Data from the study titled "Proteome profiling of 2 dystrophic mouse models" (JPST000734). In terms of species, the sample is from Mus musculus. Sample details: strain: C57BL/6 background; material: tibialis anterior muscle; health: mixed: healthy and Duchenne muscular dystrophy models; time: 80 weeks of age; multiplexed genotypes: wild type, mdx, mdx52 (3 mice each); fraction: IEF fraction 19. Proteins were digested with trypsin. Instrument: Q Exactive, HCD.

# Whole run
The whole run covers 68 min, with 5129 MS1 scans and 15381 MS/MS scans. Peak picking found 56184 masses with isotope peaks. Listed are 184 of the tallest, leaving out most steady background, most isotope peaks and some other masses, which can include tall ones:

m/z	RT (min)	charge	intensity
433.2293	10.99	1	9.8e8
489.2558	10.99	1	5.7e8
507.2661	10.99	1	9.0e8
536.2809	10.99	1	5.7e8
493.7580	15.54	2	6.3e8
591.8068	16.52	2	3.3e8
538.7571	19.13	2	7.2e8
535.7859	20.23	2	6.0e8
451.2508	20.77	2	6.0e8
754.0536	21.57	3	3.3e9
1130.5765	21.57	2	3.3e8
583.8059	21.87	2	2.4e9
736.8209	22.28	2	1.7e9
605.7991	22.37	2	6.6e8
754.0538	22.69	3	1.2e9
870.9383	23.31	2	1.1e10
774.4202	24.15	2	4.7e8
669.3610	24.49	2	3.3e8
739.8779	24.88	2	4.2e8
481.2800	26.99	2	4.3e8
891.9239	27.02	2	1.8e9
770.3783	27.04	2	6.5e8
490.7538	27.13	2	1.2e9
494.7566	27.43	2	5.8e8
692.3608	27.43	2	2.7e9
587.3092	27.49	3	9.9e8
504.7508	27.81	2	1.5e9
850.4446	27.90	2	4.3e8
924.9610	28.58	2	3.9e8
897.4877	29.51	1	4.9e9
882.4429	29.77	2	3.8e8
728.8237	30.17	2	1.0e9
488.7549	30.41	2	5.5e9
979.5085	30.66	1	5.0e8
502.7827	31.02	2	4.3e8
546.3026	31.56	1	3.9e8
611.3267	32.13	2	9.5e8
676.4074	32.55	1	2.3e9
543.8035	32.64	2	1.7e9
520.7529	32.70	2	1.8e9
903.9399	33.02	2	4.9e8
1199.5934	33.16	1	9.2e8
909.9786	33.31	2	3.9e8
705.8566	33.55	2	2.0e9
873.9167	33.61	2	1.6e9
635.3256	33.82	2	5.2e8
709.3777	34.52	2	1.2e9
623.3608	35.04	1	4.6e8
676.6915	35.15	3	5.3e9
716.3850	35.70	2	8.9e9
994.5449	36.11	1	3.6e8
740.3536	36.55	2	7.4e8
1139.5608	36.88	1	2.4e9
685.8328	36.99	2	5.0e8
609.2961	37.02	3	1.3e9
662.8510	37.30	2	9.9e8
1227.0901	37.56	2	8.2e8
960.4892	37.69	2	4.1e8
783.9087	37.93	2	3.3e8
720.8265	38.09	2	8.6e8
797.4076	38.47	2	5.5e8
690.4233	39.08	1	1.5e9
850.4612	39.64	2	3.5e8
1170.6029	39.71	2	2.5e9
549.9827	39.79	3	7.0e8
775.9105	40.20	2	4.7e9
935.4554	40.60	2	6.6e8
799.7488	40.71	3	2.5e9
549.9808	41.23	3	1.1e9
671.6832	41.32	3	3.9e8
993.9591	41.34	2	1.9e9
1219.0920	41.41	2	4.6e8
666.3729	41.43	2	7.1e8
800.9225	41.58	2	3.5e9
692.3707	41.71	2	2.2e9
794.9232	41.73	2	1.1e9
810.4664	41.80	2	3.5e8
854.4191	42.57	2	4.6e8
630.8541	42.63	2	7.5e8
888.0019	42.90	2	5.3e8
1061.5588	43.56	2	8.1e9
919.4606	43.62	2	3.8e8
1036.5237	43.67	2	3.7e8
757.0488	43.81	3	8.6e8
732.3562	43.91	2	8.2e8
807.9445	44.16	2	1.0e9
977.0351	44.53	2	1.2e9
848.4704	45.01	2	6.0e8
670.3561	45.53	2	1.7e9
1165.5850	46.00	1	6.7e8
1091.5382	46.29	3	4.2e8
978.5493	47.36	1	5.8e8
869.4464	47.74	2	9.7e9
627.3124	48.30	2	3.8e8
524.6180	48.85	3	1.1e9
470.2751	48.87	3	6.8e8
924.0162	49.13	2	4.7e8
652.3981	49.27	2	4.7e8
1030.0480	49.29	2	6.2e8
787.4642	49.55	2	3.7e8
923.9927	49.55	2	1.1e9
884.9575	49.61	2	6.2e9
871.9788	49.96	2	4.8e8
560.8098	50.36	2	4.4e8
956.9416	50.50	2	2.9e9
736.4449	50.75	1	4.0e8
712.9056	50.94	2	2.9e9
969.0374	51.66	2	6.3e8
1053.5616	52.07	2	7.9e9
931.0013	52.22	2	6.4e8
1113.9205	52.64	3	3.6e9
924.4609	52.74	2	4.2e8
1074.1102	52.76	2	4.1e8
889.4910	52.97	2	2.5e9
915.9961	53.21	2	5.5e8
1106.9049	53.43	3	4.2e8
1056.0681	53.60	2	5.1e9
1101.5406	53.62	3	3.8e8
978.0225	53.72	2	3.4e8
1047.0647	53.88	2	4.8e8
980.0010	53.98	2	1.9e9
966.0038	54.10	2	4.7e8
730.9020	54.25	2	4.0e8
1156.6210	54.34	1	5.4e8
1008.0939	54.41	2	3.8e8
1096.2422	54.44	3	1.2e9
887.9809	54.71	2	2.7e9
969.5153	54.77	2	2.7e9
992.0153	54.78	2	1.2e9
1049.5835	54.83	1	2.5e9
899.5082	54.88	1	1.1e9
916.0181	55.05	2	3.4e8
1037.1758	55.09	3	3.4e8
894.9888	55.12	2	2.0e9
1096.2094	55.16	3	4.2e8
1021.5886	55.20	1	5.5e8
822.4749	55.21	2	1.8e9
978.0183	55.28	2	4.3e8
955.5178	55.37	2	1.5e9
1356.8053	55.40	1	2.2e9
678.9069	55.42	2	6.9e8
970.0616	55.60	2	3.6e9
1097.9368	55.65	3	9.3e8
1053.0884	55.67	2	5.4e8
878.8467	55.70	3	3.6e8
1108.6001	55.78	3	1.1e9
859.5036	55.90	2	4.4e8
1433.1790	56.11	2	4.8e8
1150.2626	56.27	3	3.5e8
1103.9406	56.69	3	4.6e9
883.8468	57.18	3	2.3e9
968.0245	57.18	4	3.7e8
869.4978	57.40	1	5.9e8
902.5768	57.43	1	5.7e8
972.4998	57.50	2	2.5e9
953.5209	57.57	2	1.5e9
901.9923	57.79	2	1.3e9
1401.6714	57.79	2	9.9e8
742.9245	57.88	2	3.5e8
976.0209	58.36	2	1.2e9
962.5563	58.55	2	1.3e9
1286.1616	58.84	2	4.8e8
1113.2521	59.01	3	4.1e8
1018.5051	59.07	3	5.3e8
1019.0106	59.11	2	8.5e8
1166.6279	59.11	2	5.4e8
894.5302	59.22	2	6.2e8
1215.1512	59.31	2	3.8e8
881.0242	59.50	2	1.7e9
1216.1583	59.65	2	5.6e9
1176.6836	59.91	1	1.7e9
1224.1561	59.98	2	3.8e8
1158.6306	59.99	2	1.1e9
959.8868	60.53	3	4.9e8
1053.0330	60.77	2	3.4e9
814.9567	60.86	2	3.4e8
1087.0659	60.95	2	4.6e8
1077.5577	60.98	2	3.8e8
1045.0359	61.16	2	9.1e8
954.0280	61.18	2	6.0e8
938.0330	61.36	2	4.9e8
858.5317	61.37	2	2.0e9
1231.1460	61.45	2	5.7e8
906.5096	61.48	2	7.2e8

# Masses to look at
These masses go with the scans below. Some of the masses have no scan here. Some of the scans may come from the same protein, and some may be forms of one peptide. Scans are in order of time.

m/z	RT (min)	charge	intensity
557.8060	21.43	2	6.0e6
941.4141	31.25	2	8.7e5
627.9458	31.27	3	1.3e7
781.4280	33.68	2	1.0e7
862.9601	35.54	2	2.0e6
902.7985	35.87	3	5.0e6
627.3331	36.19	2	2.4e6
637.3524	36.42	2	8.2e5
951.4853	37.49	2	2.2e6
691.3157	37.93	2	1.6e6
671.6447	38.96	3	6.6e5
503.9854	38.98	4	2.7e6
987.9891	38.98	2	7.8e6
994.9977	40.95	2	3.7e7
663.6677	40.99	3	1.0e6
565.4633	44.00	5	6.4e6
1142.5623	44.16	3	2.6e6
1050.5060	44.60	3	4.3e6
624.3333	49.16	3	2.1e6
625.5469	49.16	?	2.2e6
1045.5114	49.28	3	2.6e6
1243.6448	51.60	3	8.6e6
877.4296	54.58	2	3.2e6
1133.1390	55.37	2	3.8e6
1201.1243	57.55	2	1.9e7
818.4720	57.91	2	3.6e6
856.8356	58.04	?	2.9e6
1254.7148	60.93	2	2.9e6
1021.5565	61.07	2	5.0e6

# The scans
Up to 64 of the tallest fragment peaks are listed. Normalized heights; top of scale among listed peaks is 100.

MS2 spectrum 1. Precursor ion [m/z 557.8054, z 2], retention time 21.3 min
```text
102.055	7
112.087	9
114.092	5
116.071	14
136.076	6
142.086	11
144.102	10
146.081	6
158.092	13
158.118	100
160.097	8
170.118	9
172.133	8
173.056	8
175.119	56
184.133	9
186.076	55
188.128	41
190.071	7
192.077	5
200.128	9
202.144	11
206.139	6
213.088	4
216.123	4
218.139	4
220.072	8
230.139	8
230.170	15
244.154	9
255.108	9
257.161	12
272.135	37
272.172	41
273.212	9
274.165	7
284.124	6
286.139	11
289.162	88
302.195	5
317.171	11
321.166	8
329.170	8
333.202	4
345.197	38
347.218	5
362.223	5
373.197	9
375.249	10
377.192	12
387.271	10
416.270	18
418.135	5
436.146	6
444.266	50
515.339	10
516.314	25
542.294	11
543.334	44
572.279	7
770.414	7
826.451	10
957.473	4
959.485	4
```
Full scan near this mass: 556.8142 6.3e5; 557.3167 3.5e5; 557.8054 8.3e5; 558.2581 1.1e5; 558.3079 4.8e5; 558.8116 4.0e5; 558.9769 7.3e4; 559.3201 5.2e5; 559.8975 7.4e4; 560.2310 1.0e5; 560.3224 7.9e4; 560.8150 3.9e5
Peak annotations: 175.12 (y1 +R) | 289.16 (y2 +N) | 572.28 (y5 +PAD) | 770.41 (y7 +VV) | 345.20 (b1 +[+229.1629]-D) | 444.27 (b2 +V) | 543.33 (b3 +V) | 826.45 (b6 +PAD) | 158.09 (y1-17) | 272.14 (y2-17) | 416.27 (a2) | 515.34 (a3) | 284.12 (int(PAD)) | 112.09 (R-17 immonium) | 230.17 (intact tag)
Candidate: [+229.1629]-DVVPADNR
Estimated probability: 98%
Source protein: Ryanodine receptor 1 (Ryr1, E9PZQ0)

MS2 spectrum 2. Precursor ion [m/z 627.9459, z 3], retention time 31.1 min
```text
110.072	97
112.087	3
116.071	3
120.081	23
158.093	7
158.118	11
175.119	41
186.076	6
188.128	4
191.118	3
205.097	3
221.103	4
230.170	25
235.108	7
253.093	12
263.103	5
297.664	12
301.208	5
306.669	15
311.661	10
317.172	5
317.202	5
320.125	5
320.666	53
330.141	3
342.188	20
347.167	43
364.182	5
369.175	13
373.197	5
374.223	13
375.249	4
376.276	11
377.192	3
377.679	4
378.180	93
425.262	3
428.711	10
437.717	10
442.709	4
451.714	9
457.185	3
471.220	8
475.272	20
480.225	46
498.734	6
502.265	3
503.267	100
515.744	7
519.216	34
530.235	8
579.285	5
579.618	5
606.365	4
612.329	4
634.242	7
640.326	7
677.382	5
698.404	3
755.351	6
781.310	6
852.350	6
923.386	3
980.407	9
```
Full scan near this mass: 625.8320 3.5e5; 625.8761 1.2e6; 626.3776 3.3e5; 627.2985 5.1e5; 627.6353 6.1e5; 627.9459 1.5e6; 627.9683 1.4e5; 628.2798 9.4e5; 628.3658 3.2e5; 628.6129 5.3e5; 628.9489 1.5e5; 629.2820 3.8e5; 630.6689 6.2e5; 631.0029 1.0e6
Peak annotations: 175.12 (y1 +R) | 347.17 (y3 +GD) | 519.22 (y5 +GD) | 634.24 (y6 +D) | 781.31 (y7 +F) | 852.35 (y8 +A) | 923.39 (y9 +A) | 980.41 (y10 +G) | 317.20 (b1 +[+229.1629]-S) | 374.22 (b2 +G) | 503.27 (b3 +E) | 640.33 (b4 +H) | 320.67 (b4^2+) | 755.35 (b5 +D) | 378.18 (b5^2+) | 451.71 (b6^2+ +F) | 480.23 (b7^2+ +G) | 515.74 (b8^2+ +A) | 158.09 (y1-17) | 330.14 (y3-17) | 311.66 (b4-18^2+) | 369.18 (b5-18^2+) | 442.71 (b6-18^2+) | 471.22 (b7-18^2+) | 475.27 (a3) | 612.33 (a4) | 205.10 (int(FG)) | 235.11 (int(DF-28)) | 253.09 (int(HD)) | 263.10 (int(DF)) | 320.13 (int(DFG)) | 457.19 (int(HDFG)) | 110.07 (H immonium) | 112.09 (R-17 immonium) | 120.08 (F immonium) | 230.17 (intact tag)
Candidate: [+229.1629]-SGEHDFGAAFDGDGDR
Estimated probability: 99%
Source protein: Phosphoglucomutase-1 (Pgm1, Q9D0F9)

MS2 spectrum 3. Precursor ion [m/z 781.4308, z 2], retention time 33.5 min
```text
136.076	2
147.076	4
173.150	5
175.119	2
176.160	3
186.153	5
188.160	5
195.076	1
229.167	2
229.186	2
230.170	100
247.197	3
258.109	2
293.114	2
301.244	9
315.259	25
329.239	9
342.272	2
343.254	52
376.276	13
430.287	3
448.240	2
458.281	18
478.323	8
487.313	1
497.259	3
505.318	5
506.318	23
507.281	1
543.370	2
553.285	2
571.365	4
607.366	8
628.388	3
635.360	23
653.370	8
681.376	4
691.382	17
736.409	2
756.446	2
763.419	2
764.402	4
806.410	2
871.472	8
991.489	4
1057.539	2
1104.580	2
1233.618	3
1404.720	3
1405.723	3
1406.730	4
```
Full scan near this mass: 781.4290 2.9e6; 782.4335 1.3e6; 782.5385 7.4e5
Peak annotations: 376.28 (y1 +K[+229.1629]) | 505.32 (y2 +E) | 691.38 (y4 +GE) | 806.41 (y5 +N[+0.9840]) | 991.49 (y7 +GQ) | 1104.58 (y8 +L) | 1233.62 (y9 +E) | 329.24 (b1 +[+229.1629]-V) | 458.28 (b2 +E) | 571.37 (b3 +L) | 628.39 (b4 +G) | 756.45 (b5 +Q) | 871.47 (b6 +N[+0.9840]) | 1057.54 (b8 +GE) | 487.31 (y2-18) | 301.24 (a1) | 430.29 (a2) | 543.37 (a3) | 230.17 (intact tag)
Candidate: [+229.1629]-VELGQN[+0.9840]GEEK[+229.1629]
Estimated probability: 99%
Source protein: CapZ-interacting protein (Rcsd1, Q3UZA1)

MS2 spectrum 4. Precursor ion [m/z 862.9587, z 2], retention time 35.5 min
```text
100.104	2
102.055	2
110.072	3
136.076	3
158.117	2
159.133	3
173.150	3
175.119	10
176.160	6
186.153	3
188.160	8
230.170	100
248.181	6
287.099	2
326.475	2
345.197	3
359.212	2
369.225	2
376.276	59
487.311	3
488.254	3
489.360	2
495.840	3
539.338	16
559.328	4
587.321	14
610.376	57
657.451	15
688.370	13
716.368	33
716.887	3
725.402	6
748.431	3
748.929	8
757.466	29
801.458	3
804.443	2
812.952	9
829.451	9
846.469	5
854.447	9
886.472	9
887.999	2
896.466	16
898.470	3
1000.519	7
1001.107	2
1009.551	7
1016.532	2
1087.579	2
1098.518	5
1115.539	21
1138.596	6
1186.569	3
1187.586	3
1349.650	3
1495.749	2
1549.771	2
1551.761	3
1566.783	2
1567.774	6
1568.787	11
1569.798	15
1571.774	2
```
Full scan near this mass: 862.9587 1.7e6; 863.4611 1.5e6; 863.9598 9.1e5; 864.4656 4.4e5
Peak annotations: 376.28 (y1 +K[+229.1629]) | 539.34 (y2 +Y) | 610.38 (y3 +A) | 725.40 (y4 +D) | 896.47 (y6 +GN) | 1009.55 (y7 +L) | 1138.60 (y8 +E) | 359.21 (b1 +[+229.1629]-E) | 587.32 (b2 +K[+100.0160]) | 716.37 (b3 +E) | 829.45 (b4 +L) | 886.47 (b5 +G) | 1000.52 (b6 +N) | 1115.54 (b7 +D) | 1186.57 (b8 +A) | 1349.65 (b9 +Y) | 1098.52 (b7-17) | 559.33 (a2) | 688.37 (a3) | 801.46 (a4) | 854.45 (precursor-17^2+) | 287.10 (int(GND)) | 102.06 (E immonium) | 136.08 (Y immonium) | 230.17 (intact tag)
Candidate: [+229.1629]-EK[+100.0160]ELGNDAYK[+229.1629]
Estimated probability: 90%
Source protein: Stress-induced-phosphoprotein 1 (Stip1, Q60864)

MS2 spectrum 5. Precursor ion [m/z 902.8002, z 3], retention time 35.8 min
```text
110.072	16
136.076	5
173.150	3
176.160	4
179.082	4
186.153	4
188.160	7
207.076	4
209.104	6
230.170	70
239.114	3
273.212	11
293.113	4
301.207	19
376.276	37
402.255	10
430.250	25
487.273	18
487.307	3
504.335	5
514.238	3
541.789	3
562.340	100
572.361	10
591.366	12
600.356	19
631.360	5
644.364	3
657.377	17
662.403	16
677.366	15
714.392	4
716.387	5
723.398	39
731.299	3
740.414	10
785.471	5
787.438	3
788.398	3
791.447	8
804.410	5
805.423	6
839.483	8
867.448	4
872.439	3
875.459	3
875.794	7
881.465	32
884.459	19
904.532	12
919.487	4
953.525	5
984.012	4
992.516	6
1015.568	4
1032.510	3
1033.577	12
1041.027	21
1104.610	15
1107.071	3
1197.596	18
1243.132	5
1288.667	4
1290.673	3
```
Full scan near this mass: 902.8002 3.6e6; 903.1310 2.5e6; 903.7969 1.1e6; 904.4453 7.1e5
Peak annotations: 376.28 (y1 +K[+229.1629]) | 562.34 (y3 +GE) | 677.37 (y4 +N[+0.9840]) | 805.42 (y5 +Q) | 644.36 (y9^2+) | 723.40 (y11^2+ +GT) | 301.21 (b1 +[+229.1629]-A) | 430.25 (b2 +E) | 487.27 (b3 +G) | 600.36 (b4 +L) | 657.38 (b5 +G) | 804.41 (b6 +M[+15.9949]) | 487.31 (y2-18) | 788.40 (y5-17) | 714.39 (y11-18^2+) | 740.41 (b6-64) | 839.48 (b7-64) | 953.53 (b8-64) | 1197.60 (b10-64) | 273.21 (a1) | 402.26 (a2) | 572.36 (a4) | 881.47 (precursor-64^3+) | 514.24 (int(NRQN[+0.9840])) | 230.17 (intact tag)
Candidate: [+229.1629]-AEGLGM[+15.9949]VNEDGTVINRQN[+0.9840]GEK[+229.1629]
Estimated probability: 99%
Source protein: Ryanodine receptor 1 (Ryr1, E9PZQ0)

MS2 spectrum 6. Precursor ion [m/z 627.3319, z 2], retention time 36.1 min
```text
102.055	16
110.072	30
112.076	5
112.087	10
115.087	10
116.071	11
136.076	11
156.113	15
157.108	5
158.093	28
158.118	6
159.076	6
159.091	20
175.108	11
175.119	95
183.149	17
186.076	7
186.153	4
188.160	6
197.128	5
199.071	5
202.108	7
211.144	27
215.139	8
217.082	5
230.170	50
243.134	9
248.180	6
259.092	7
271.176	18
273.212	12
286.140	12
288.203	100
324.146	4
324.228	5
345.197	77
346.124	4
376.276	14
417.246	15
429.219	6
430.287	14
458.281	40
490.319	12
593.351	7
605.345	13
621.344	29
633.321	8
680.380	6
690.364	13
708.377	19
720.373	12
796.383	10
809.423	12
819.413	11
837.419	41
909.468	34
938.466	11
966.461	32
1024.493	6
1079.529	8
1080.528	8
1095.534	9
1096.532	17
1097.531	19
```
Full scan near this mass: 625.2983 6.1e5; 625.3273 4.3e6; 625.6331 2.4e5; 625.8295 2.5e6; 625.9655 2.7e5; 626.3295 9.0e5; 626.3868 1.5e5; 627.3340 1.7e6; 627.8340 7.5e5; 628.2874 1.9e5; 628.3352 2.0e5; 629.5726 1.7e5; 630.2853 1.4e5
Peak annotations: 175.12 (y1 +R) | 288.20 (y2 +L) | 417.25 (y3 +E) | 633.32 (y5 +SE) | 796.38 (y6 +Y) | 909.47 (y7 +I) | 345.20 (b1 +[+229.1629]-N[+0.9840]) | 458.28 (b2 +I) | 621.34 (b3 +Y) | 708.38 (b4 +S) | 837.42 (b5 +E) | 966.46 (b6 +E) | 157.11 (y1-18) | 158.09 (y1-17) | 271.18 (y2-17) | 690.36 (b4-18) | 819.41 (b5-18) | 430.29 (a2) | 593.35 (a3) | 680.38 (a4) | 809.42 (a5) | 938.47 (a6) | 199.07 (int(SE-18)) | 215.14 (int(EL-28)) | 217.08 (int(SE)) | 243.13 (int(EL)) | 259.09 (int(EE)) | 346.12 (int(SEE)) | 102.06 (E immonium) | 112.09 (R-17 immonium) | 136.08 (Y immonium) | 230.17 (intact tag)
Candidate: [+229.1629]-N[+0.9840]IYSEELR
Estimated probability: 99%
Source protein: Prelamin-A/C (Lmna, P48678)

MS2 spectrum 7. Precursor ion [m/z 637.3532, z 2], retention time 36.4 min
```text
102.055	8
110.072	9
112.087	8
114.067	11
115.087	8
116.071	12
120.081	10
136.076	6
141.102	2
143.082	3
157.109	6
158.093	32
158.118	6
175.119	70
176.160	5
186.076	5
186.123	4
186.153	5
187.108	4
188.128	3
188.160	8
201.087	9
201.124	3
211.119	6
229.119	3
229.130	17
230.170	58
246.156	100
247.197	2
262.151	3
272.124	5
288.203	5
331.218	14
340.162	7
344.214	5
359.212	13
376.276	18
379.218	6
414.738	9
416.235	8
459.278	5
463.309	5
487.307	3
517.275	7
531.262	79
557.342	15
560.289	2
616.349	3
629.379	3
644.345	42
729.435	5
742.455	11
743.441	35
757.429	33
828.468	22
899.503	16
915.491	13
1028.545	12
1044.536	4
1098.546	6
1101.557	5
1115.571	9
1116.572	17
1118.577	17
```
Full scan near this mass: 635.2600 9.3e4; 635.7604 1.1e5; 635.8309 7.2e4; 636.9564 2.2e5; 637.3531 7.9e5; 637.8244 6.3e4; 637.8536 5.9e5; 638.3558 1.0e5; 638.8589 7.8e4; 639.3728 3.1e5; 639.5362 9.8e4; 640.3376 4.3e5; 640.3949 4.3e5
Peak annotations: 175.12 (y1 +R) | 246.16 (y2 +A) | 517.28 (y5 +AAQ[+0.9840]) | 743.44 (y7 +LL) | 915.49 (y9 +GD) | 359.21 (b1 +[+229.1629]-E) | 416.24 (b2 +G) | 531.26 (b3 +D) | 644.35 (b4 +L) | 757.43 (b5 +L) | 828.47 (b6 +A) | 899.50 (b7 +A) | 1028.55 (b8 +Q[+0.9840]) | 157.11 (y1-18) | 158.09 (y1-17) | 229.13 (y2-17) | 331.22 (a1) | 616.35 (a4) | 729.44 (a5) | 115.09 (int(AA-28)) | 143.08 (int(AA)) | 201.09 (int(AQ[+0.9840])) | 201.12 (int(DL-28)) | 229.12 (int(DL)) | 272.12 (int(AAQ[+0.9840])) | 102.06 (E immonium) | 112.09 (R-17 immonium) | 230.17 (intact tag)
Candidate: [+229.1629]-EGDLLAAQ[+0.9840]AR
Estimated probability: 99%
Source protein: Prelamin-A/C (Lmna, P48678)

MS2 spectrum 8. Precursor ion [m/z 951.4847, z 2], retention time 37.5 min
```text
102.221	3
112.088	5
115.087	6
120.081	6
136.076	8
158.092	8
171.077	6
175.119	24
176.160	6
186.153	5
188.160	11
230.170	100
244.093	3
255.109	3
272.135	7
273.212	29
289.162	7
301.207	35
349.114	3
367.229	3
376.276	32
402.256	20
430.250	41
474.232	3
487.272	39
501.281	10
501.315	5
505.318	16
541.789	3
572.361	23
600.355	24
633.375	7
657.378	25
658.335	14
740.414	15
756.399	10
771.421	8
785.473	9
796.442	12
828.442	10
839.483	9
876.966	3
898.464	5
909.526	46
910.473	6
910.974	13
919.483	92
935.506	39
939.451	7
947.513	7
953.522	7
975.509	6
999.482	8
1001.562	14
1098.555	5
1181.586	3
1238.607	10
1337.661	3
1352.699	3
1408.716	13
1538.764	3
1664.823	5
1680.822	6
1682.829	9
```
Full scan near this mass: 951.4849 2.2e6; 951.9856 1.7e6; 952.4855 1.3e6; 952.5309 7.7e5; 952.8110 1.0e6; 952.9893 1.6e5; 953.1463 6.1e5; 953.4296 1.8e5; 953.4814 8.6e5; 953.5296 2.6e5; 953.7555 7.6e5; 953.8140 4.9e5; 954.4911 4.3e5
Compared with scan 5, this peptide measures about 804.42 Da lighter. Recurring here: scan 5's b1, b2, b3, b4 and b5.
Peak annotations: 175.12 (y1 +R) | 289.16 (y2 +N) | 501.32 (y4 +VI) | 756.40 (y7 +D[-18.0106]GT) | 999.48 (y9 +NE) | 1098.56 (y10 +V) | 301.21 (b1 +[+229.1629]-A) | 430.25 (b2 +E) | 487.27 (b3 +G) | 600.36 (b4 +L) | 657.38 (b5 +G) | 158.09 (y1-17) | 272.14 (y2-17) | 1181.59 (y11-64) | 1238.61 (y12-64) | 1408.72 (y14-64) | 740.41 (b6-64) | 839.48 (b7-64) | 953.52 (b8-64) | 1337.66 (b12-64) | 273.21 (a1) | 402.26 (a2) | 572.36 (a4) | 919.48 (precursor-64^2+) | 112.09 (R-17 immonium) | 230.17 (intact tag)
Candidate: [+229.1629]-AEGLGM[+15.9949]VNED[-18.0106]GTVINR
Estimated probability: 75%
Alternatives: [+229.1629]-AEGLGM[+15.9949]VNEDGT[-18.0106]VINR [10%]
Source protein: Ryanodine receptor 1 (Ryr1, E9PZQ0)

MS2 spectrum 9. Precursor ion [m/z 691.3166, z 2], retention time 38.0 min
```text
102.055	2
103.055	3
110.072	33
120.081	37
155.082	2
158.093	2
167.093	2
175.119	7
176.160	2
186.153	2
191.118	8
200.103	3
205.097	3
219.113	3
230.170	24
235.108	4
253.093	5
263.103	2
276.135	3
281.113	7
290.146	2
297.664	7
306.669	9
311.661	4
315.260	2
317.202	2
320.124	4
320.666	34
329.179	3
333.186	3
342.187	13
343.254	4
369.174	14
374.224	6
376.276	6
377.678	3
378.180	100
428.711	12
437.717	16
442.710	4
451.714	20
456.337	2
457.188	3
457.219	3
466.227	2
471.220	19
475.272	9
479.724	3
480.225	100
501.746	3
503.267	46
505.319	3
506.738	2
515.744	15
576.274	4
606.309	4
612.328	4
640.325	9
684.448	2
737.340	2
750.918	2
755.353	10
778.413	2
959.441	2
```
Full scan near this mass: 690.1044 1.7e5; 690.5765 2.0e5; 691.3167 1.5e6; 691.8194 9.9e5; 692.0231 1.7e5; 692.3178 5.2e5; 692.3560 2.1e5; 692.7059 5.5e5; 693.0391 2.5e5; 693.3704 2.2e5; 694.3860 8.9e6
Compared with scan 2, the neutral mass is about 500.20 Da lighter. Shared peaks include scan 2's b2, b3, b4, b5, b5^2+, b6^2+, b7^2+ and b8^2+. Moved by the same mass: scan 2's y7 to 281.11 (y2 here).
Peak annotations: 281.11 (y2 +FD) | 317.20 (b1 +[+229.1629]-S) | 374.22 (b2 +G) | 503.27 (b3 +E) | 640.33 (b4 +H) | 755.35 (b5 +D) | 378.18 (b5^2+) | 451.71 (b6^2+ +F) | 959.44 (b7 +G) | 480.23 (b7^2+) | 515.74 (b8^2+ +A) | 263.10 (y2-18) | 737.34 (b5-18) | 369.17 (b5-18^2+) | 442.71 (b6-18^2+) | 471.22 (b7-18^2+) | 506.74 (b8-18^2+) | 475.27 (a3) | 612.33 (a4) | 191.12 (int(AF-28)) | 200.10 (int(GAA)) | 205.10 (int(FG)) | 219.11 (int(AF)) | 253.09 (int(HD)) | 276.14 (int(FGA)) | 320.12 (int(DFG)) | 102.06 (E immonium) | 110.07 (H immonium) | 120.08 (F immonium) | 230.17 (intact tag)
Candidate: [+229.1629]-SGEHDFGAAFD
Estimated probability: 99%
Source protein: Phosphoglucomutase-1 (Pgm1, Q9D0F9)

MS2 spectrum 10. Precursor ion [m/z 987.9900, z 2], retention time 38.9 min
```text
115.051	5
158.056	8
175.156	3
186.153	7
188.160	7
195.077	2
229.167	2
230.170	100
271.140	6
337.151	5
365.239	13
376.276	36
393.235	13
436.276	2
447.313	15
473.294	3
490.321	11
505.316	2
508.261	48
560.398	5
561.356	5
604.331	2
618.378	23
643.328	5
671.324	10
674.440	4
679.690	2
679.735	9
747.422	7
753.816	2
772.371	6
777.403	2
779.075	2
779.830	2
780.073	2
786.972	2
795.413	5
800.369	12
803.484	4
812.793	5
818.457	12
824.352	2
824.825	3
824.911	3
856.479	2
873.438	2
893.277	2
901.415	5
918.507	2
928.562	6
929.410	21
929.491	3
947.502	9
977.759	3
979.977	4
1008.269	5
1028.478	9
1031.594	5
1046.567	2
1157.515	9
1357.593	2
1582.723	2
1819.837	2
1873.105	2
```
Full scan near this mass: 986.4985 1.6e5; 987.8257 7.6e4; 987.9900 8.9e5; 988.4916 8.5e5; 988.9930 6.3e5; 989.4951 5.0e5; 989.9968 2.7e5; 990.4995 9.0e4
Peak annotations: 376.28 (y1 +K[+229.1629]) | 490.32 (y2 +N) | 561.36 (y3 +A) | 618.38 (y4 +G) | 747.42 (y5 +E) | 818.46 (y6 +A) | 947.50 (y7 +E) | 1046.57 (y8 +V) | 393.24 (b1 +[+229.1629]-Y) | 508.26 (b2 +D) | 671.32 (b3 +Y) | 800.37 (b4 +E) | 929.41 (b5 +E) | 1028.48 (b6 +V) | 1157.52 (b7 +E) | 1357.59 (b9 +AE) | 473.29 (y2-17) | 929.49 (y7-18) | 365.24 (a1) | 643.33 (a3) | 772.37 (a4) | 901.42 (a5) | 230.17 (intact tag)
Candidate: [+229.1629]-YDYEEVEAEGANK[+229.1629]
Estimated probability: 99%
Source protein: Phosphoglucomutase-1 (Pgm1, Q9D0F9)

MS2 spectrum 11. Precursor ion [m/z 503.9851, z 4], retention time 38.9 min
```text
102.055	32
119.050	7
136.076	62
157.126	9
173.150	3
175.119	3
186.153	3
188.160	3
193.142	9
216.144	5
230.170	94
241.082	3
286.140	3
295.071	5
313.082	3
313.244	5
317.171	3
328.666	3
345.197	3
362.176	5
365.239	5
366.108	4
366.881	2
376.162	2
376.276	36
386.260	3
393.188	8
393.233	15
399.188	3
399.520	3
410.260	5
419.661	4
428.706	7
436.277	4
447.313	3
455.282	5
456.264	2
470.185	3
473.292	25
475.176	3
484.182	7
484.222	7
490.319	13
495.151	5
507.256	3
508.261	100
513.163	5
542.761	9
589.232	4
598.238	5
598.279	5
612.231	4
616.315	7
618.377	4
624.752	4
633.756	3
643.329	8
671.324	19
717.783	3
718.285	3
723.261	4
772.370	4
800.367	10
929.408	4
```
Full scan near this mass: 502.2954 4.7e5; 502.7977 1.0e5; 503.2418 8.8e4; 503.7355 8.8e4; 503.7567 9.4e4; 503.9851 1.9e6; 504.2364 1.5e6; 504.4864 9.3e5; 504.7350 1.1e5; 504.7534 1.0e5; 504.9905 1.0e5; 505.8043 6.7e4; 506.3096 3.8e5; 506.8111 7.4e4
Relative to scan 10, the neutral mass is about 37.95 Da heavier. Shared peaks include scan 10's b1, b2, b3, b4, b5, y1, y2 and y4.
Peak annotations: 376.28 (y1 +K[+229.1629]) | 490.32 (y2 +N) | 618.38 (y4 +GA) | 393.19 (y5^2+ +E[+37.9559]) | 428.71 (y6^2+ +A) | 542.76 (y8^2+ +VE) | 393.23 (b1 +[+229.1629]-Y) | 508.26 (b2 +D) | 671.32 (b3 +Y) | 800.37 (b4 +E) | 929.41 (b5 +E) | 473.29 (y2-17) | 484.22 (y7-18^2+) | 598.28 (y9-18^2+) | 365.24 (a1) | 643.33 (a3) | 772.37 (a4) | 102.06 (E immonium) | 136.08 (Y immonium) | 230.17 (intact tag)
Candidate: [+229.1629]-YDYEEVEAEGANK[+229.1629], carrying a potassium ion in place of a proton (+37.956 Da) at an undetermined site
Estimated probability: 90%
Source protein: Phosphoglucomutase-1 (Pgm1, Q9D0F9)

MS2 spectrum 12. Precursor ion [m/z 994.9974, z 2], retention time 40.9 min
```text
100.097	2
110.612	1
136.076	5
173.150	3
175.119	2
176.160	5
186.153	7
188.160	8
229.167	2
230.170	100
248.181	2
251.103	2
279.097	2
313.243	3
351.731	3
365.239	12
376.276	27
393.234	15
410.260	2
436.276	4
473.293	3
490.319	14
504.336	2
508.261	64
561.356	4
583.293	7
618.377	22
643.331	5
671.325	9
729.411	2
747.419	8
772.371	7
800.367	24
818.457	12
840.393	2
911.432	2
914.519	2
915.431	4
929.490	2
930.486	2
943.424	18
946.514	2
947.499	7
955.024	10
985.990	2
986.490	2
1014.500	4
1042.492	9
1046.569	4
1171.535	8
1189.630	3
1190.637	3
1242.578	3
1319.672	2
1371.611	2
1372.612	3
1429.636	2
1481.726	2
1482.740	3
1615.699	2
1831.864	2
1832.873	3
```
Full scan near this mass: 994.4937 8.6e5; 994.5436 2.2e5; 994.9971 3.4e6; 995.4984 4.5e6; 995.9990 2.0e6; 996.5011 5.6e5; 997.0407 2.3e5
Compared with scan 10, this peptide measures about 14.01 Da heavier. Shared peaks include scan 10's y1, y2, y3, y4, y5, y6, y7 and y8. Moved by the same mass: that scan's b5 to 943.42, b6 to 1042.49, b7 to 1171.54, b9 to 1371.61.
Peak annotations: 376.28 (y1 +K[+229.1629]) | 490.32 (y2 +N) | 561.36 (y3 +A) | 618.38 (y4 +G) | 747.42 (y5 +E) | 818.46 (y6 +A) | 947.50 (y7 +E) | 1046.57 (y8 +V) | 1189.63 (y9 +E[+14.0157]) | 1481.73 (y11 +YE) | 393.23 (b1 +[+229.1629]-Y) | 508.26 (b2 +D) | 671.33 (b3 +Y) | 800.37 (b4 +E) | 943.42 (b5 +E[+14.0157]) | 1042.49 (b6 +V) | 1171.54 (b7 +E) | 1242.58 (b8 +A) | 1371.61 (b9 +E) | 473.29 (y2-17) | 729.41 (y5-18) | 929.49 (y7-18) | 365.24 (a1) | 643.33 (a3) | 772.37 (a4) | 915.43 (a5) | 1014.50 (a6) | 985.99 (precursor-18^2+) | 986.49 (precursor-17^2+) | 251.10 (int(DY-28)) | 279.10 (int(DY)) | 136.08 (Y immonium) | 230.17 (intact tag) | 930.49 (y7-18 13C) | 1190.64 (y9 13C) | 1372.61 (b9 13C) | 1482.74 (y11 13C)
Candidate: [+229.1629]-YDYEE[+14.0157]VEAEGANK[+229.1629]
Estimated probability: 90%
Source protein: Phosphoglucomutase-1 (Pgm1, Q9D0F9)

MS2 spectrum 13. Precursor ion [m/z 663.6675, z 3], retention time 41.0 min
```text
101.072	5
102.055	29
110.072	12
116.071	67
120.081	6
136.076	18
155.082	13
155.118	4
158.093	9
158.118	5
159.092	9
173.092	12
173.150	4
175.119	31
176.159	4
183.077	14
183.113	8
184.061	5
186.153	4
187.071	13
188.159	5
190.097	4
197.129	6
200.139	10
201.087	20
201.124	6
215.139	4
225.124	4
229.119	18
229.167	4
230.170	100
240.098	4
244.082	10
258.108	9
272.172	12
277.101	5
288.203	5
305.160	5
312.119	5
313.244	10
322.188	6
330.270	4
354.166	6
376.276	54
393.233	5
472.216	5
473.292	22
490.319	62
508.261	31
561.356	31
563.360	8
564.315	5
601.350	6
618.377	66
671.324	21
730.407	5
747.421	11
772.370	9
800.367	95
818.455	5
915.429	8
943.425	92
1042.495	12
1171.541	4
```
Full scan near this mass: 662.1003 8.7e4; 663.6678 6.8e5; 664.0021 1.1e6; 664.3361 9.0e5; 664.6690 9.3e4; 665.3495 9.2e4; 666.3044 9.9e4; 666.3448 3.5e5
The same neutral mass as scan 12, at another charge and at about the same time. Recurring here: scan 12's b6, b7, y1, y2, y3, y4, y5 and y6.
Peak annotations: 376.28 (y1 +K[+229.1629]) | 490.32 (y2 +N) | 561.36 (y3 +A) | 618.38 (y4 +G) | 747.42 (y5 +E) | 818.46 (y6 +A) | 393.23 (b1 +[+229.1629]-Y) | 508.26 (b2 +D) | 671.32 (b3 +Y) | 800.37 (b4 +E) | 943.43 (b5 +E[+14.0157]) | 1042.50 (b6 +V) | 1171.54 (b7 +E) | 473.29 (y2-17) | 601.35 (y4-17) | 772.37 (a4) | 915.43 (a5) | 173.09 (int(EA-28)) | 183.08 (int(EA-18)) | 187.07 (int(EG)) | 201.09 (int(EA)) | 201.12 (int(VE-28)) | 229.12 (int(VE)) | 240.10 (int(AEG-18)) | 258.11 (int(AEG)) | 102.06 (E immonium) | 136.08 (Y immonium) | 230.17 (intact tag)
Candidate: [+229.1629]-YDYEE[+14.0157]VEAEGANK[+229.1629]
Estimated probability: 90%
Source protein: Phosphoglucomutase-1 (Pgm1, Q9D0F9)

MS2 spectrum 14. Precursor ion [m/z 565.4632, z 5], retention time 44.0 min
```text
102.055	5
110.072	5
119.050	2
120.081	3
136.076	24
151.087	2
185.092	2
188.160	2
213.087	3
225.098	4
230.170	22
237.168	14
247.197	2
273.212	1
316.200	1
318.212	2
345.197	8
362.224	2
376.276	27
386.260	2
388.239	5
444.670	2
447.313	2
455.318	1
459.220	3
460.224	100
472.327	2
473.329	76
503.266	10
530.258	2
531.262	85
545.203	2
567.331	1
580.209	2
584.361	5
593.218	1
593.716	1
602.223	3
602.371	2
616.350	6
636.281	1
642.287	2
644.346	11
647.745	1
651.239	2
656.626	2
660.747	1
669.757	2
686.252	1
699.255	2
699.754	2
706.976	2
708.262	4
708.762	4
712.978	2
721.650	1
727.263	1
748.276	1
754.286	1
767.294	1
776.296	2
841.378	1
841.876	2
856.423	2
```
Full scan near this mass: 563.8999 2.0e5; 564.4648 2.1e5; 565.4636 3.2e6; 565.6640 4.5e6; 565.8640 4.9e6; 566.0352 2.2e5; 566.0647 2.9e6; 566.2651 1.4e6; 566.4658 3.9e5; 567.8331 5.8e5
Peak annotations: 376.28 (y1 +K[+229.1629]) | 473.33 (y2 +P) | 237.17 (y2^2+) | 602.37 (y3 +E) | 656.63 (y14^3+) | 345.20 (b1 +[+229.1629]-D) | 460.22 (b2 +D) | 531.26 (b3 +A) | 644.35 (b4 +L) | 856.42 (b6 +PD) | 455.32 (y2-18) | 584.36 (y3-18) | 503.27 (a3) | 616.35 (a4) | 185.09 (int(PD-28)) | 213.09 (int(PD)) | 225.10 (int(SH)) | 102.06 (E immonium) | 110.07 (H immonium) | 120.08 (F immonium) | 136.08 (Y immonium) | 230.17 (intact tag)
Candidate: [+229.1629]-DDALPDSHSAQTFYENYEPK[+229.1629], carrying a calcium ion in place of two protons (+37.947 Da) at an undetermined site
Estimated probability: 40%
Source protein: Phosphorylase b kinase gamma catalytic chain, skeletal muscle/heart isoform (Phkg1, P07934), if the peptide is right

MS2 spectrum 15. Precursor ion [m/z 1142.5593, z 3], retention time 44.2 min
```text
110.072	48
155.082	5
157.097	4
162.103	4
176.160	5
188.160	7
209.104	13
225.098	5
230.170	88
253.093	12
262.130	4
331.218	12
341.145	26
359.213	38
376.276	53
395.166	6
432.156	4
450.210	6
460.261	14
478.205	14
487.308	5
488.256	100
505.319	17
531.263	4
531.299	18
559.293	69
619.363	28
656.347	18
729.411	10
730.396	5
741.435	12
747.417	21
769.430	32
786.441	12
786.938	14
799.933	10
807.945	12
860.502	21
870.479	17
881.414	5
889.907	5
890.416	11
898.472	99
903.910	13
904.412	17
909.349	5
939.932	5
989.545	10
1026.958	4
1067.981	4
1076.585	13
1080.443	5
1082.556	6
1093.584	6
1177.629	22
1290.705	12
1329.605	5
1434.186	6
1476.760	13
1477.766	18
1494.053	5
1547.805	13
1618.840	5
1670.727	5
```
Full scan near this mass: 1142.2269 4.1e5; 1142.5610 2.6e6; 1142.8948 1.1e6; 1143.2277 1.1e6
Peak annotations: 376.28 (y1 +K[+229.1629]) | 505.32 (y2 +E) | 619.36 (y3 +N) | 747.42 (y4 +Q) | 860.50 (y5 +I) | 989.55 (y6 +E) | 1076.59 (y7 +S) | 1177.63 (y8 +T) | 1290.71 (y9 +I) | 1476.76 (y11 +GE) | 1547.81 (y12 +A) | 1618.84 (y13 +A) | 359.21 (b1 +[+229.1629]-E) | 488.26 (b2 +E) | 559.29 (b3 +A) | 656.35 (b4 +P) | 769.43 (b5 +L) | 898.47 (b6 +E) | 1082.56 (b8 +PS) | 1329.61 (b10 +C[+57.0215]S) | 903.91 (b15^2+) | 1067.98 (b19^2+) | 487.31 (y2-18) | 729.41 (y4-18) | 730.40 (y4-17) | 331.22 (a1) | 460.26 (a2) | 531.30 (a3) | 741.44 (a5) | 870.48 (a6) | 155.08 (int(PG)) | 209.10 (int(HA)) | 225.10 (int(DH-28)) | 253.09 (int(DH)) | 341.15 (int(PGAD)) | 395.17 (int(ADHA)) | 432.16 (int(PSC[+57.0215]S)) | 478.21 (int(PGADH)) | 110.07 (H immonium) | 230.17 (intact tag) | 904.41 (b15^2+ 13C) | 1477.77 (y11 13C)
Candidate: [+229.1629]-EEAPLEPSC[+57.0215]SPGADHAAGEITSEIQNEK[+229.1629] selected as M+1
Estimated probability: 99%
Source protein: CapZ-interacting protein (Rcsd1, Q3UZA1)

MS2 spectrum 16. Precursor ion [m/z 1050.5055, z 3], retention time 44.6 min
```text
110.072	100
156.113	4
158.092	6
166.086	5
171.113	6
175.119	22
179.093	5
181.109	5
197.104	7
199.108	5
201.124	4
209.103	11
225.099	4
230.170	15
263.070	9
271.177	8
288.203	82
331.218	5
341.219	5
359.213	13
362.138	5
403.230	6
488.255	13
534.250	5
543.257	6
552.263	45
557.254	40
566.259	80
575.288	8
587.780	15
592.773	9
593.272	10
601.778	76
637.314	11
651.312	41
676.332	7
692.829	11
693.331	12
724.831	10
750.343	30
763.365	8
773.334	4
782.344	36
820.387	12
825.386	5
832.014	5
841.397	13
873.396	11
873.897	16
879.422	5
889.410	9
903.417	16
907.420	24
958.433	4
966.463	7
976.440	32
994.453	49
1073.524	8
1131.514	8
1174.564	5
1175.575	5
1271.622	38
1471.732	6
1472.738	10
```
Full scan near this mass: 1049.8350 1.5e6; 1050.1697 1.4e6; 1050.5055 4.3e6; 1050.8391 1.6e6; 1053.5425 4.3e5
Peak annotations: 175.12 (y1 +R) | 288.20 (y2 +L) | 403.23 (y3 +D) | 903.42 (y8) | 1073.52 (y10 +GI) | 1174.56 (y11 +T) | 1271.62 (y12 +P) | 1471.73 (y14 +SL) | 359.21 (b1 +[+229.1629]-E) | 488.26 (b2 +E) | 575.29 (b3 +S) | 676.33 (b4 +T) | 763.37 (b5 +S) | 820.39 (b6 +G) | 907.42 (b7 +S) | 994.45 (b8 +S) | 1131.51 (b9 +H) | 566.26 (b9^2+) | 601.78 (b10^2+ +A) | 651.31 (b11^2+ +V) | 724.83 (b12^2+ +M[+15.9949]) | 782.34 (b13^2+ +D) | 158.09 (y1-17) | 271.18 (y2-17) | 889.41 (b7-18) | 976.44 (b8-18) | 557.25 (b9-18^2+) | 592.77 (b10-18^2+) | 773.33 (b13-18^2+) | 873.40 (b15-18^2+) | 331.22 (a1) | 879.42 (a7) | 966.46 (a8) | 171.11 (int(AV)) | 181.11 (int(HA-28)) | 197.10 (int(SH-28)) | 199.11 (int(PT)) | 201.12 (int(IS)) | 209.10 (int(HA)) | 225.10 (int(SH)) | 263.07 (int(M[+15.9949]D)) | 362.14 (int(VM[+15.9949]D)) | 110.07 (H immonium) | 230.17 (intact tag) | 593.27 (b10-18^2+ 13C) | 873.90 (b15-18^2+ 13C) | 1175.58 (y11 13C) | 1472.74 (y14 13C)
Candidate: [+229.1629]-EESTSGSSHAVM[+15.9949]DISLPTGIGANEEDLR selected as M+2
Estimated probability: 99%
Source protein: Complement C5 (C5, P06684)

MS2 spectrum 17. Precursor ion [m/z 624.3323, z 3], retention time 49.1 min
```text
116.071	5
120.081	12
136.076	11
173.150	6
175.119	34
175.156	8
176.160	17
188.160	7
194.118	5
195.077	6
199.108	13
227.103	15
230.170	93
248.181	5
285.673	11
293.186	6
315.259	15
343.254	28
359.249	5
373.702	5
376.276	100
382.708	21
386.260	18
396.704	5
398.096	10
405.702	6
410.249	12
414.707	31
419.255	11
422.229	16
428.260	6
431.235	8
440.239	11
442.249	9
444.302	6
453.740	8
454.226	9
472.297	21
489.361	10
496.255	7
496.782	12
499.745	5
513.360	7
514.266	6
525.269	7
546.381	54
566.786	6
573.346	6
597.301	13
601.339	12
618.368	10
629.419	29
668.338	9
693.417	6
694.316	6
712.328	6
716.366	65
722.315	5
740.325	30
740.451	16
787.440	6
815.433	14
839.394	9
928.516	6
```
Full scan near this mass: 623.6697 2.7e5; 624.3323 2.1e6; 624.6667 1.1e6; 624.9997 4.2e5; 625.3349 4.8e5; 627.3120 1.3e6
Peak annotations: 376.28 (y1 +K[+229.1629]) | 489.36 (y2 +I) | 546.38 (y3 +G) | 693.42 (y4 +M[+15.9949]) | 343.25 (b1 +[+229.1629]-L) | 472.30 (b2 +E) | 601.34 (b3 +E) | 740.33 (b4 +D[+23.9581]) | 839.39 (b5 +V) | 359.25 (y1-17) | 629.42 (y4-64) | 722.32 (b4-18) | 315.26 (a1) | 444.30 (a2) | 573.35 (a3) | 712.33 (a4) | 230.17 (intact tag)
Candidate: [+229.1629]-LEEDVLPEM[+15.9949]GIK[+229.1629] + an aluminium ion in place of three protons (+23.958 Da) (site open)
Estimated probability: 90%
Source protein: Serine (or cysteine) peptidase inhibitor, clade A, member 3K (Serpina3k, A0A0R4J0I1)

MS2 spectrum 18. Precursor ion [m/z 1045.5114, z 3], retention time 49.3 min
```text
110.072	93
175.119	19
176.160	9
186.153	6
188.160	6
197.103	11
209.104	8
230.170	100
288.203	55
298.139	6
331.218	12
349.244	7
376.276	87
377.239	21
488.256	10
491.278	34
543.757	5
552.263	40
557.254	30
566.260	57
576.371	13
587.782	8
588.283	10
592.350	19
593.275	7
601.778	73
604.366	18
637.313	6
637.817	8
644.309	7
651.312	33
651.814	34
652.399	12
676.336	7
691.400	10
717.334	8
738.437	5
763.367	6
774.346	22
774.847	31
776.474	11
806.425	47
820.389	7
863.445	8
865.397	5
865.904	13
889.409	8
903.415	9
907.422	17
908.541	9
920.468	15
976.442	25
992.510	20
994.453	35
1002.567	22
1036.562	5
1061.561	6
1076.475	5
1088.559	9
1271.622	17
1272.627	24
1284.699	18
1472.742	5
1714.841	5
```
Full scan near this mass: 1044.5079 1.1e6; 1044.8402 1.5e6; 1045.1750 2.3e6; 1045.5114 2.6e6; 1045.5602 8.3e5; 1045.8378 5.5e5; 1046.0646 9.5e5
Peak annotations: 175.12 (y1 +R) | 288.20 (y2 +L) | 903.42 (y8) | 1271.62 (y12) | 488.26 (b2 +[+229.1629]-EE) | 676.34 (b4 +ST) | 763.37 (b5 +S) | 820.39 (b6 +G) | 907.42 (b7 +S) | 994.45 (b8 +S) | 566.26 (b9^2+ +H) | 601.78 (b10^2+ +A) | 651.31 (b11^2+ +V) | 774.35 (b13^2+ +MD) | 889.41 (b7-18) | 976.44 (b8-18) | 557.25 (b9-18^2+) | 865.40 (b15-18^2+) | 331.22 (a1) | 209.10 (int(HA)) | 110.07 (H immonium) | 230.17 (intact tag) | 651.81 (b11^2+ 13C) | 774.85 (b13^2+ 13C) | 865.90 (b15-18^2+ 13C) | 1272.63 (y12 13C)
Candidate: [+229.1629]-EESTSGSSHAVMDISLPTGIGANEEDLR selected as M+3
Estimated probability: 99%
Source protein: Complement C5 (C5, P06684)

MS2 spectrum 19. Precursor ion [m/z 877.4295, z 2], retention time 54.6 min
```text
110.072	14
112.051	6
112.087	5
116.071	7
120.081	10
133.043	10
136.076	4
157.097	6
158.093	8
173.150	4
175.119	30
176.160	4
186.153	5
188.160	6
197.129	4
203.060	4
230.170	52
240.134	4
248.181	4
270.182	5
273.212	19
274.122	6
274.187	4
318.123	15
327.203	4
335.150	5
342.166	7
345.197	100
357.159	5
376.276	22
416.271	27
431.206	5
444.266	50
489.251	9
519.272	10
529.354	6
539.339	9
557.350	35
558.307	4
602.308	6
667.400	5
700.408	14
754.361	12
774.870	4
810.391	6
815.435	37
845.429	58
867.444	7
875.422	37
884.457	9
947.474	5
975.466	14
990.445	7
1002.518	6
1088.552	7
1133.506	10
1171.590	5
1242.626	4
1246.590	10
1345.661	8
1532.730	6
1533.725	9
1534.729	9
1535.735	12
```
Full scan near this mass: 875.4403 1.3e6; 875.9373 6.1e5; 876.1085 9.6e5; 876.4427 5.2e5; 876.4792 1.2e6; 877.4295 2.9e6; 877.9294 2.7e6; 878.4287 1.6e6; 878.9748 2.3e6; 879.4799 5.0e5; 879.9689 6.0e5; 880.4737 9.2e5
Peak annotations: 175.12 (y1 +R) | 335.15 (y2 +C[+57.0215]) | 519.27 (y4 +AL) | 345.20 (b1 +[+229.1629]-D) | 444.27 (b2 +V) | 557.35 (b3 +I) | 700.41 (b4 +E[+14.0157]) | 815.44 (b5 +D) | 975.47 (b6 +C[+57.0215]) | 1088.55 (b7 +L) | 158.09 (y1-17) | 318.12 (y2-17) | 431.21 (y3-17) | 602.31 (y5-64) | 875.42 (y7-64) | 990.45 (y8-64) | 1133.51 (y9-64) | 1246.59 (y10-64) | 1345.66 (y11-64) | 539.34 (b3-18) | 1171.59 (b8-64) | 1242.63 (b9-64) | 416.27 (a2) | 529.35 (a3) | 947.47 (a6) | 845.43 (precursor-64^2+) | 274.12 (int(C[+57.0215]L)) | 112.09 (R-17 immonium) | 133.04 (C(cam) immonium) | 230.17 (intact tag)
Candidate: [+229.1629]-DVIE[+14.0157]DC[+57.0215]LM[+15.9949]ALC[+57.0215]R
Estimated probability: 90%
Source protein: Ryanodine receptor 1 (Ryr1, E9PZQ0)

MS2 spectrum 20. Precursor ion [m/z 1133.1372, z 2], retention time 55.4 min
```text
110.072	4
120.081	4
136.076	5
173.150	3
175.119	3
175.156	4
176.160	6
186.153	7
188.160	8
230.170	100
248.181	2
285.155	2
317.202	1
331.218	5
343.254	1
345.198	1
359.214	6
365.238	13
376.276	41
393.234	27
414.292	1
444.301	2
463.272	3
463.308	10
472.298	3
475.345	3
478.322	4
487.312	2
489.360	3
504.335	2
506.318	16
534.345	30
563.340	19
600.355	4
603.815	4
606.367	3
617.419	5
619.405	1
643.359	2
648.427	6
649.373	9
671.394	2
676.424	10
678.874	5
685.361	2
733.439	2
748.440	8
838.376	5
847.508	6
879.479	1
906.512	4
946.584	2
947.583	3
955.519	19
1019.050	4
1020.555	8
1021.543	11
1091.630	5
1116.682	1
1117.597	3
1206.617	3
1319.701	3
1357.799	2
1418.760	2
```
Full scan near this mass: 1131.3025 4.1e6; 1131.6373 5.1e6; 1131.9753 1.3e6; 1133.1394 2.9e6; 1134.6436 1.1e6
Peak annotations: 376.28 (y1 +K[+229.1629]) | 463.31 (y2 +S) | 534.35 (y3 +A) | 649.37 (y4 +D) | 748.44 (y5 +V) | 847.51 (y6 +V) | 946.58 (y7 +V) | 1116.68 (y9 +GL) | 393.23 (b1 +[+229.1629]-Y) | 506.32 (b2 +L) | 563.34 (b3 +G) | 676.42 (b4 +L) | 906.51 (b6 +TE) | 1021.54 (b7 +D) | 1206.62 (b9 +QG) | 1319.70 (b10 +L) | 1418.76 (b11 +V) | 365.24 (a1) | 478.32 (a2) | 648.43 (a4) | 136.08 (Y immonium) | 230.17 (intact tag) | 947.58 (y7 13C)
Candidate: [+229.1629]-YLGLTEDQGLVVVDASK[+229.1629]
Estimated probability: 99%
Source protein: Ryanodine receptor 1 (Ryr1, E9PZQ0)

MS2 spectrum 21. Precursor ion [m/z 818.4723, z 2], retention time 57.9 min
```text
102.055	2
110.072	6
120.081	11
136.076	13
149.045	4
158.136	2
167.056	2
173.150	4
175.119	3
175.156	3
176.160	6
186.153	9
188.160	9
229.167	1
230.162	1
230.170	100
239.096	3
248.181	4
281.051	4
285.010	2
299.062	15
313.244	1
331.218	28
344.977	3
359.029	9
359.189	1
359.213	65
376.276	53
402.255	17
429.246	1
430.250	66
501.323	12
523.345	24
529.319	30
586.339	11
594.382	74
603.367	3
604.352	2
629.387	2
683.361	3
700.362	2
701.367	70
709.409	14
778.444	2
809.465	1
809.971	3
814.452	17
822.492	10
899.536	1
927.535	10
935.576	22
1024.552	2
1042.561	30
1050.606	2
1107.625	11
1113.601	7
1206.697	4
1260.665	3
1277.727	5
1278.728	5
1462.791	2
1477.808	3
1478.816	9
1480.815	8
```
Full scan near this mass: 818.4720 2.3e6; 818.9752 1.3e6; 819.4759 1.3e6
Peak annotations: 376.28 (y1 +K[+229.1629]) | 523.35 (y2 +F) | 594.38 (y3 +A) | 709.41 (y4 +D) | 822.49 (y5 +L) | 935.58 (y6 +L) | 1050.61 (y7 +D) | 1107.63 (y8 +G) | 1206.70 (y9 +V) | 1277.73 (y10 +A) | 359.21 (b1 +[+229.1629]-E) | 430.25 (b2 +A) | 529.32 (b3 +V) | 586.34 (b4 +G) | 701.37 (b5 +D) | 814.45 (b6 +L) | 927.54 (b7 +L) | 1042.56 (b8 +D) | 1113.60 (b9 +A) | 1260.67 (b10 +F) | 683.36 (b5-18) | 1024.55 (b8-18) | 331.22 (a1) | 402.26 (a2) | 501.32 (a3) | 899.54 (a7) | 809.47 (precursor-18^2+) | 102.06 (E immonium) | 120.08 (F immonium) | 230.17 (intact tag) | 1278.73 (y10 13C)
Candidate: [+229.1629]-EAVGDLLDAFK[+229.1629]
Estimated probability: 99%
Source protein: Eukaryotic translation initiation factor 4 gamma 1 (Eif4g1, Q6NZJ6)

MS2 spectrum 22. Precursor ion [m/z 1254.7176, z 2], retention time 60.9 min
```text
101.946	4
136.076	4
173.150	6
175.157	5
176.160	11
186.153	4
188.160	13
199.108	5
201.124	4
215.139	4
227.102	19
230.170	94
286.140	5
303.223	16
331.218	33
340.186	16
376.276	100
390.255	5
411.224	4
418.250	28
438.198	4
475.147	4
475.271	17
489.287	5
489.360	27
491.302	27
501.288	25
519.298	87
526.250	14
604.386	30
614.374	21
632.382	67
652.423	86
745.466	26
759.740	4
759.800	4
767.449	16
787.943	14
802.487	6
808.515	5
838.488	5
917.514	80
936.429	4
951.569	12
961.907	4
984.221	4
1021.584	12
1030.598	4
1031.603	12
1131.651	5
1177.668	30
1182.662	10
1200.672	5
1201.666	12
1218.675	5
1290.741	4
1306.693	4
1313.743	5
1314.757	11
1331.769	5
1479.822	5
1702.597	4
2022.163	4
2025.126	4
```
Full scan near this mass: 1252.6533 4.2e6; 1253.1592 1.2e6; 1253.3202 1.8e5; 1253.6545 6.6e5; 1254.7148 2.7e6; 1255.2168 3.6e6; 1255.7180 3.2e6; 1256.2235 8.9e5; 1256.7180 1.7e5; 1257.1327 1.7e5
Peak annotations: 376.28 (y1 +K[+229.1629]) | 489.36 (y2 +I) | 652.42 (y3 +Y) | 767.45 (y4 +D) | 838.49 (y5 +A) | 951.57 (y6 +L) | 1177.67 (y8 +PE) | 1290.74 (y9 +I) | 331.22 (b1 +[+229.1629]-T) | 418.25 (b2 +S) | 519.30 (b3 +T) | 632.38 (b4 +I) | 745.47 (b5 +L) | 802.49 (b6 +G) | 917.51 (b7 +D) | 1030.60 (b8 +I) | 1131.65 (b9 +T) | 1218.68 (b10 +S) | 1331.77 (b11 +I) | 787.94 (y12-17^2+) | 501.29 (b3-18) | 614.37 (b4-18) | 1200.67 (b10-18) | 1313.74 (b11-18) | 303.22 (a1) | 390.26 (a2) | 491.30 (a3) | 604.39 (a4) | 199.11 (int(PE-28)) | 201.12 (int(SI)) | 215.14 (int(TI)) | 227.10 (int(PE)) | 286.14 (int(LGD)) | 340.19 (int(IPE)) | 411.22 (int(PELA)) | 526.25 (int(PELAD)) | 136.08 (Y immonium) | 230.17 (intact tag)
Candidate: [+229.1629]-TSTILGDITSIPELADYIK[+229.1629]
Estimated probability: 99%
Source protein: Fermitin family homolog 2 (Fermt2, Q8CIB5)

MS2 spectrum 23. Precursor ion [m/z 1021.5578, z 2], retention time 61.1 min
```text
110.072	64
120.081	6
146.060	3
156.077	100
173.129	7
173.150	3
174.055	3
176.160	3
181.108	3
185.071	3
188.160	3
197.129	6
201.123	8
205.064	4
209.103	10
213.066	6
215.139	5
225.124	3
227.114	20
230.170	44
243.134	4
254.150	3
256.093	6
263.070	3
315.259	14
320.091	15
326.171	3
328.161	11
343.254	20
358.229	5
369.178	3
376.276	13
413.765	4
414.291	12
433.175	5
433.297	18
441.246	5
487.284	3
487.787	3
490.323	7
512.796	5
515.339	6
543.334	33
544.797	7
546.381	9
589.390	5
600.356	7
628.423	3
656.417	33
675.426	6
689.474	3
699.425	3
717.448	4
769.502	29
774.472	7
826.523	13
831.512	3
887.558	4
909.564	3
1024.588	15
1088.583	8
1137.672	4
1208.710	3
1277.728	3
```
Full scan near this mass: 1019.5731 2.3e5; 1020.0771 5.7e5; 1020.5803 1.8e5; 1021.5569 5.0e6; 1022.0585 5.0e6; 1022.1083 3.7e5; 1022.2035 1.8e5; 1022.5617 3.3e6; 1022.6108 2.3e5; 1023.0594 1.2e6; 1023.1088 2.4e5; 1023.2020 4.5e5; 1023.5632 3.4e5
Peak annotations: 156.08 (y1 +H) | 227.11 (y2 +A) | 328.16 (y3 +T) | 441.25 (y4 +I) | 343.25 (b1 +[+229.1629]-I) | 414.29 (b2 +A) | 543.33 (b3 +E) | 656.42 (b4 +L) | 769.50 (b5 +L) | 826.52 (b6 +G) | 1088.58 (b8 +M[+15.9949]D) | 209.10 (y2-18) | 909.56 (b7-64) | 1024.59 (b8-64) | 1137.67 (b9-64) | 1208.71 (b10-64) | 315.26 (a1) | 515.34 (a3) | 628.42 (a4) | 173.13 (int(SL-28)) | 197.13 (int(IT-18)) | 201.12 (int(SL)) | 205.06 (int(GM[+15.9949])) | 215.14 (int(IT)) | 225.12 (int(EL-18)) | 243.13 (int(EL)) | 263.07 (int(M[+15.9949]D)) | 320.09 (int(GM[+15.9949]D)) | 433.18 (int(LGM[+15.9949]D)) | 110.07 (H immonium) | 230.17 (intact tag)
Candidate: [+229.1629]-IAELLGM[+15.9949]DLASLEITAH
Estimated probability: 99%
Source protein: Ryanodine receptor 1 (Ryr1, E9PZQ0)

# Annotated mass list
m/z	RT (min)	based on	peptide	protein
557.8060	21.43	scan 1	[+229.1629]-DVVPADNR	Ryr1
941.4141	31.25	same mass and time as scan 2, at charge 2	[+229.1629]-SGEHDFGAAFDGDGDR	Pgm1
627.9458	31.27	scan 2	[+229.1629]-SGEHDFGAAFDGDGDR	Pgm1
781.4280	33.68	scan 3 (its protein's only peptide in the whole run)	[+229.1629]-VELGQN[+0.9840]GEEK[+229.1629]	Rcsd1 (rests on one peptide)
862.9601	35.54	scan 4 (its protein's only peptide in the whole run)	[+229.1629]-EK[+100.0160]ELGNDAYK[+229.1629]	Stip1 (rests on one peptide)
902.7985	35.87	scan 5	[+229.1629]-AEGLGM[+15.9949]VNEDGTVINRQN[+0.9840]GEK[+229.1629]	Ryr1
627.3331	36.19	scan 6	[+229.1629]-N[+0.9840]IYSEELR	Lmna
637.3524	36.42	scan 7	[+229.1629]-EGDLLAAQ[+0.9840]AR	Lmna
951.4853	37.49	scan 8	[+229.1629]-AEGLGM[+15.9949]VNED[-18.0106]GTVINR (site uncertain)	Ryr1
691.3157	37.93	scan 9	[+229.1629]-SGEHDFGAAFD	Pgm1
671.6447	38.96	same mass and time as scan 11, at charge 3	[+229.1629]-YDYEEVEAEGANK[+229.1629] + a potassium ion in place of a proton (+37.956 Da) (site open)	Pgm1
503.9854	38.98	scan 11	[+229.1629]-YDYEEVEAEGANK[+229.1629] and a potassium ion in place of a proton (+37.956 Da), position not fixed by the fragments	Pgm1
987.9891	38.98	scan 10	[+229.1629]-YDYEEVEAEGANK[+229.1629]	Pgm1
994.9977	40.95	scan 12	[+229.1629]-YDYEE[+14.0157]VEAEGANK[+229.1629]	Pgm1
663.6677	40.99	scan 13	[+229.1629]-YDYEE[+14.0157]VEAEGANK[+229.1629]	Pgm1
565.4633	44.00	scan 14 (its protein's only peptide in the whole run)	[+229.1629]-DDALPDSHSAQTFYENYEPK[+229.1629] + a calcium ion in place of two protons (+37.947 Da) (site open) (only a guess)	Phkg1, if the peptide is right (rests on one peptide)
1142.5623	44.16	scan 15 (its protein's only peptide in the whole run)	[+229.1629]-EEAPLEPSC[+57.0215]SPGADHAAGEITSEIQNEK[+229.1629] selected as M+1	Rcsd1 (rests on one peptide)
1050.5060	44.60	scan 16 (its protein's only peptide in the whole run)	[+229.1629]-EESTSGSSHAVM[+15.9949]DISLPTGIGANEEDLR selected as M+2	C5 (rests on one peptide)
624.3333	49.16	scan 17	[+229.1629]-LEEDVLPEM[+15.9949]GIK[+229.1629] plus an aluminium ion in place of three protons (+23.958 Da), site not determined	Serpina3k
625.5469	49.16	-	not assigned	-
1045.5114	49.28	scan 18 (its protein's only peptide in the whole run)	[+229.1629]-EESTSGSSHAVMDISLPTGIGANEEDLR selected as M+3	C5 (rests on one peptide)
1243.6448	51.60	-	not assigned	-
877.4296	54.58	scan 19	[+229.1629]-DVIE[+14.0157]DC[+57.0215]LM[+15.9949]ALC[+57.0215]R	Ryr1
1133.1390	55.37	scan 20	[+229.1629]-YLGLTEDQGLVVVDASK[+229.1629]	Ryr1
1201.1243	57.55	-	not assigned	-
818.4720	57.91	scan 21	[+229.1629]-EAVGDLLDAFK[+229.1629]	Eif4g1
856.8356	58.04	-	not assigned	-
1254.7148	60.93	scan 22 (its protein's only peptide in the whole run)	[+229.1629]-TSTILGDITSIPELADYIK[+229.1629]	Fermt2 (rests on one peptide)
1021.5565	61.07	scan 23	[+229.1629]-IAELLGM[+15.9949]DLASLEITAH	Ryr1

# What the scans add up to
- Scans 1, 5, 8, 19, 20 and 23: 6 peptides of Ryanodine receptor 1 (Ryr1, E9PZQ0). These scans cover residues 291-307, 1415-1422, 2602-2613, 3856-3876 and 4735-4751 of its 5035 residues.
- Scans 2, 9, 10, 11, 12 and 13: 3 peptides of Phosphoglucomutase-1 (Pgm1, Q9D0F9). These scans cover residues 278-293 and 428-440 of its 562 residues.
- Scans 3 and 15: 2 peptides of CapZ-interacting protein (Rcsd1, Q3UZA1). These scans cover residues 58-67 and 371-398 of its 412 residues.
- Scans 6 and 7: 2 peptides of Prelamin-A/C (Lmna, P48678). These scans cover residues 124-133 and 209-216 of its 665 residues.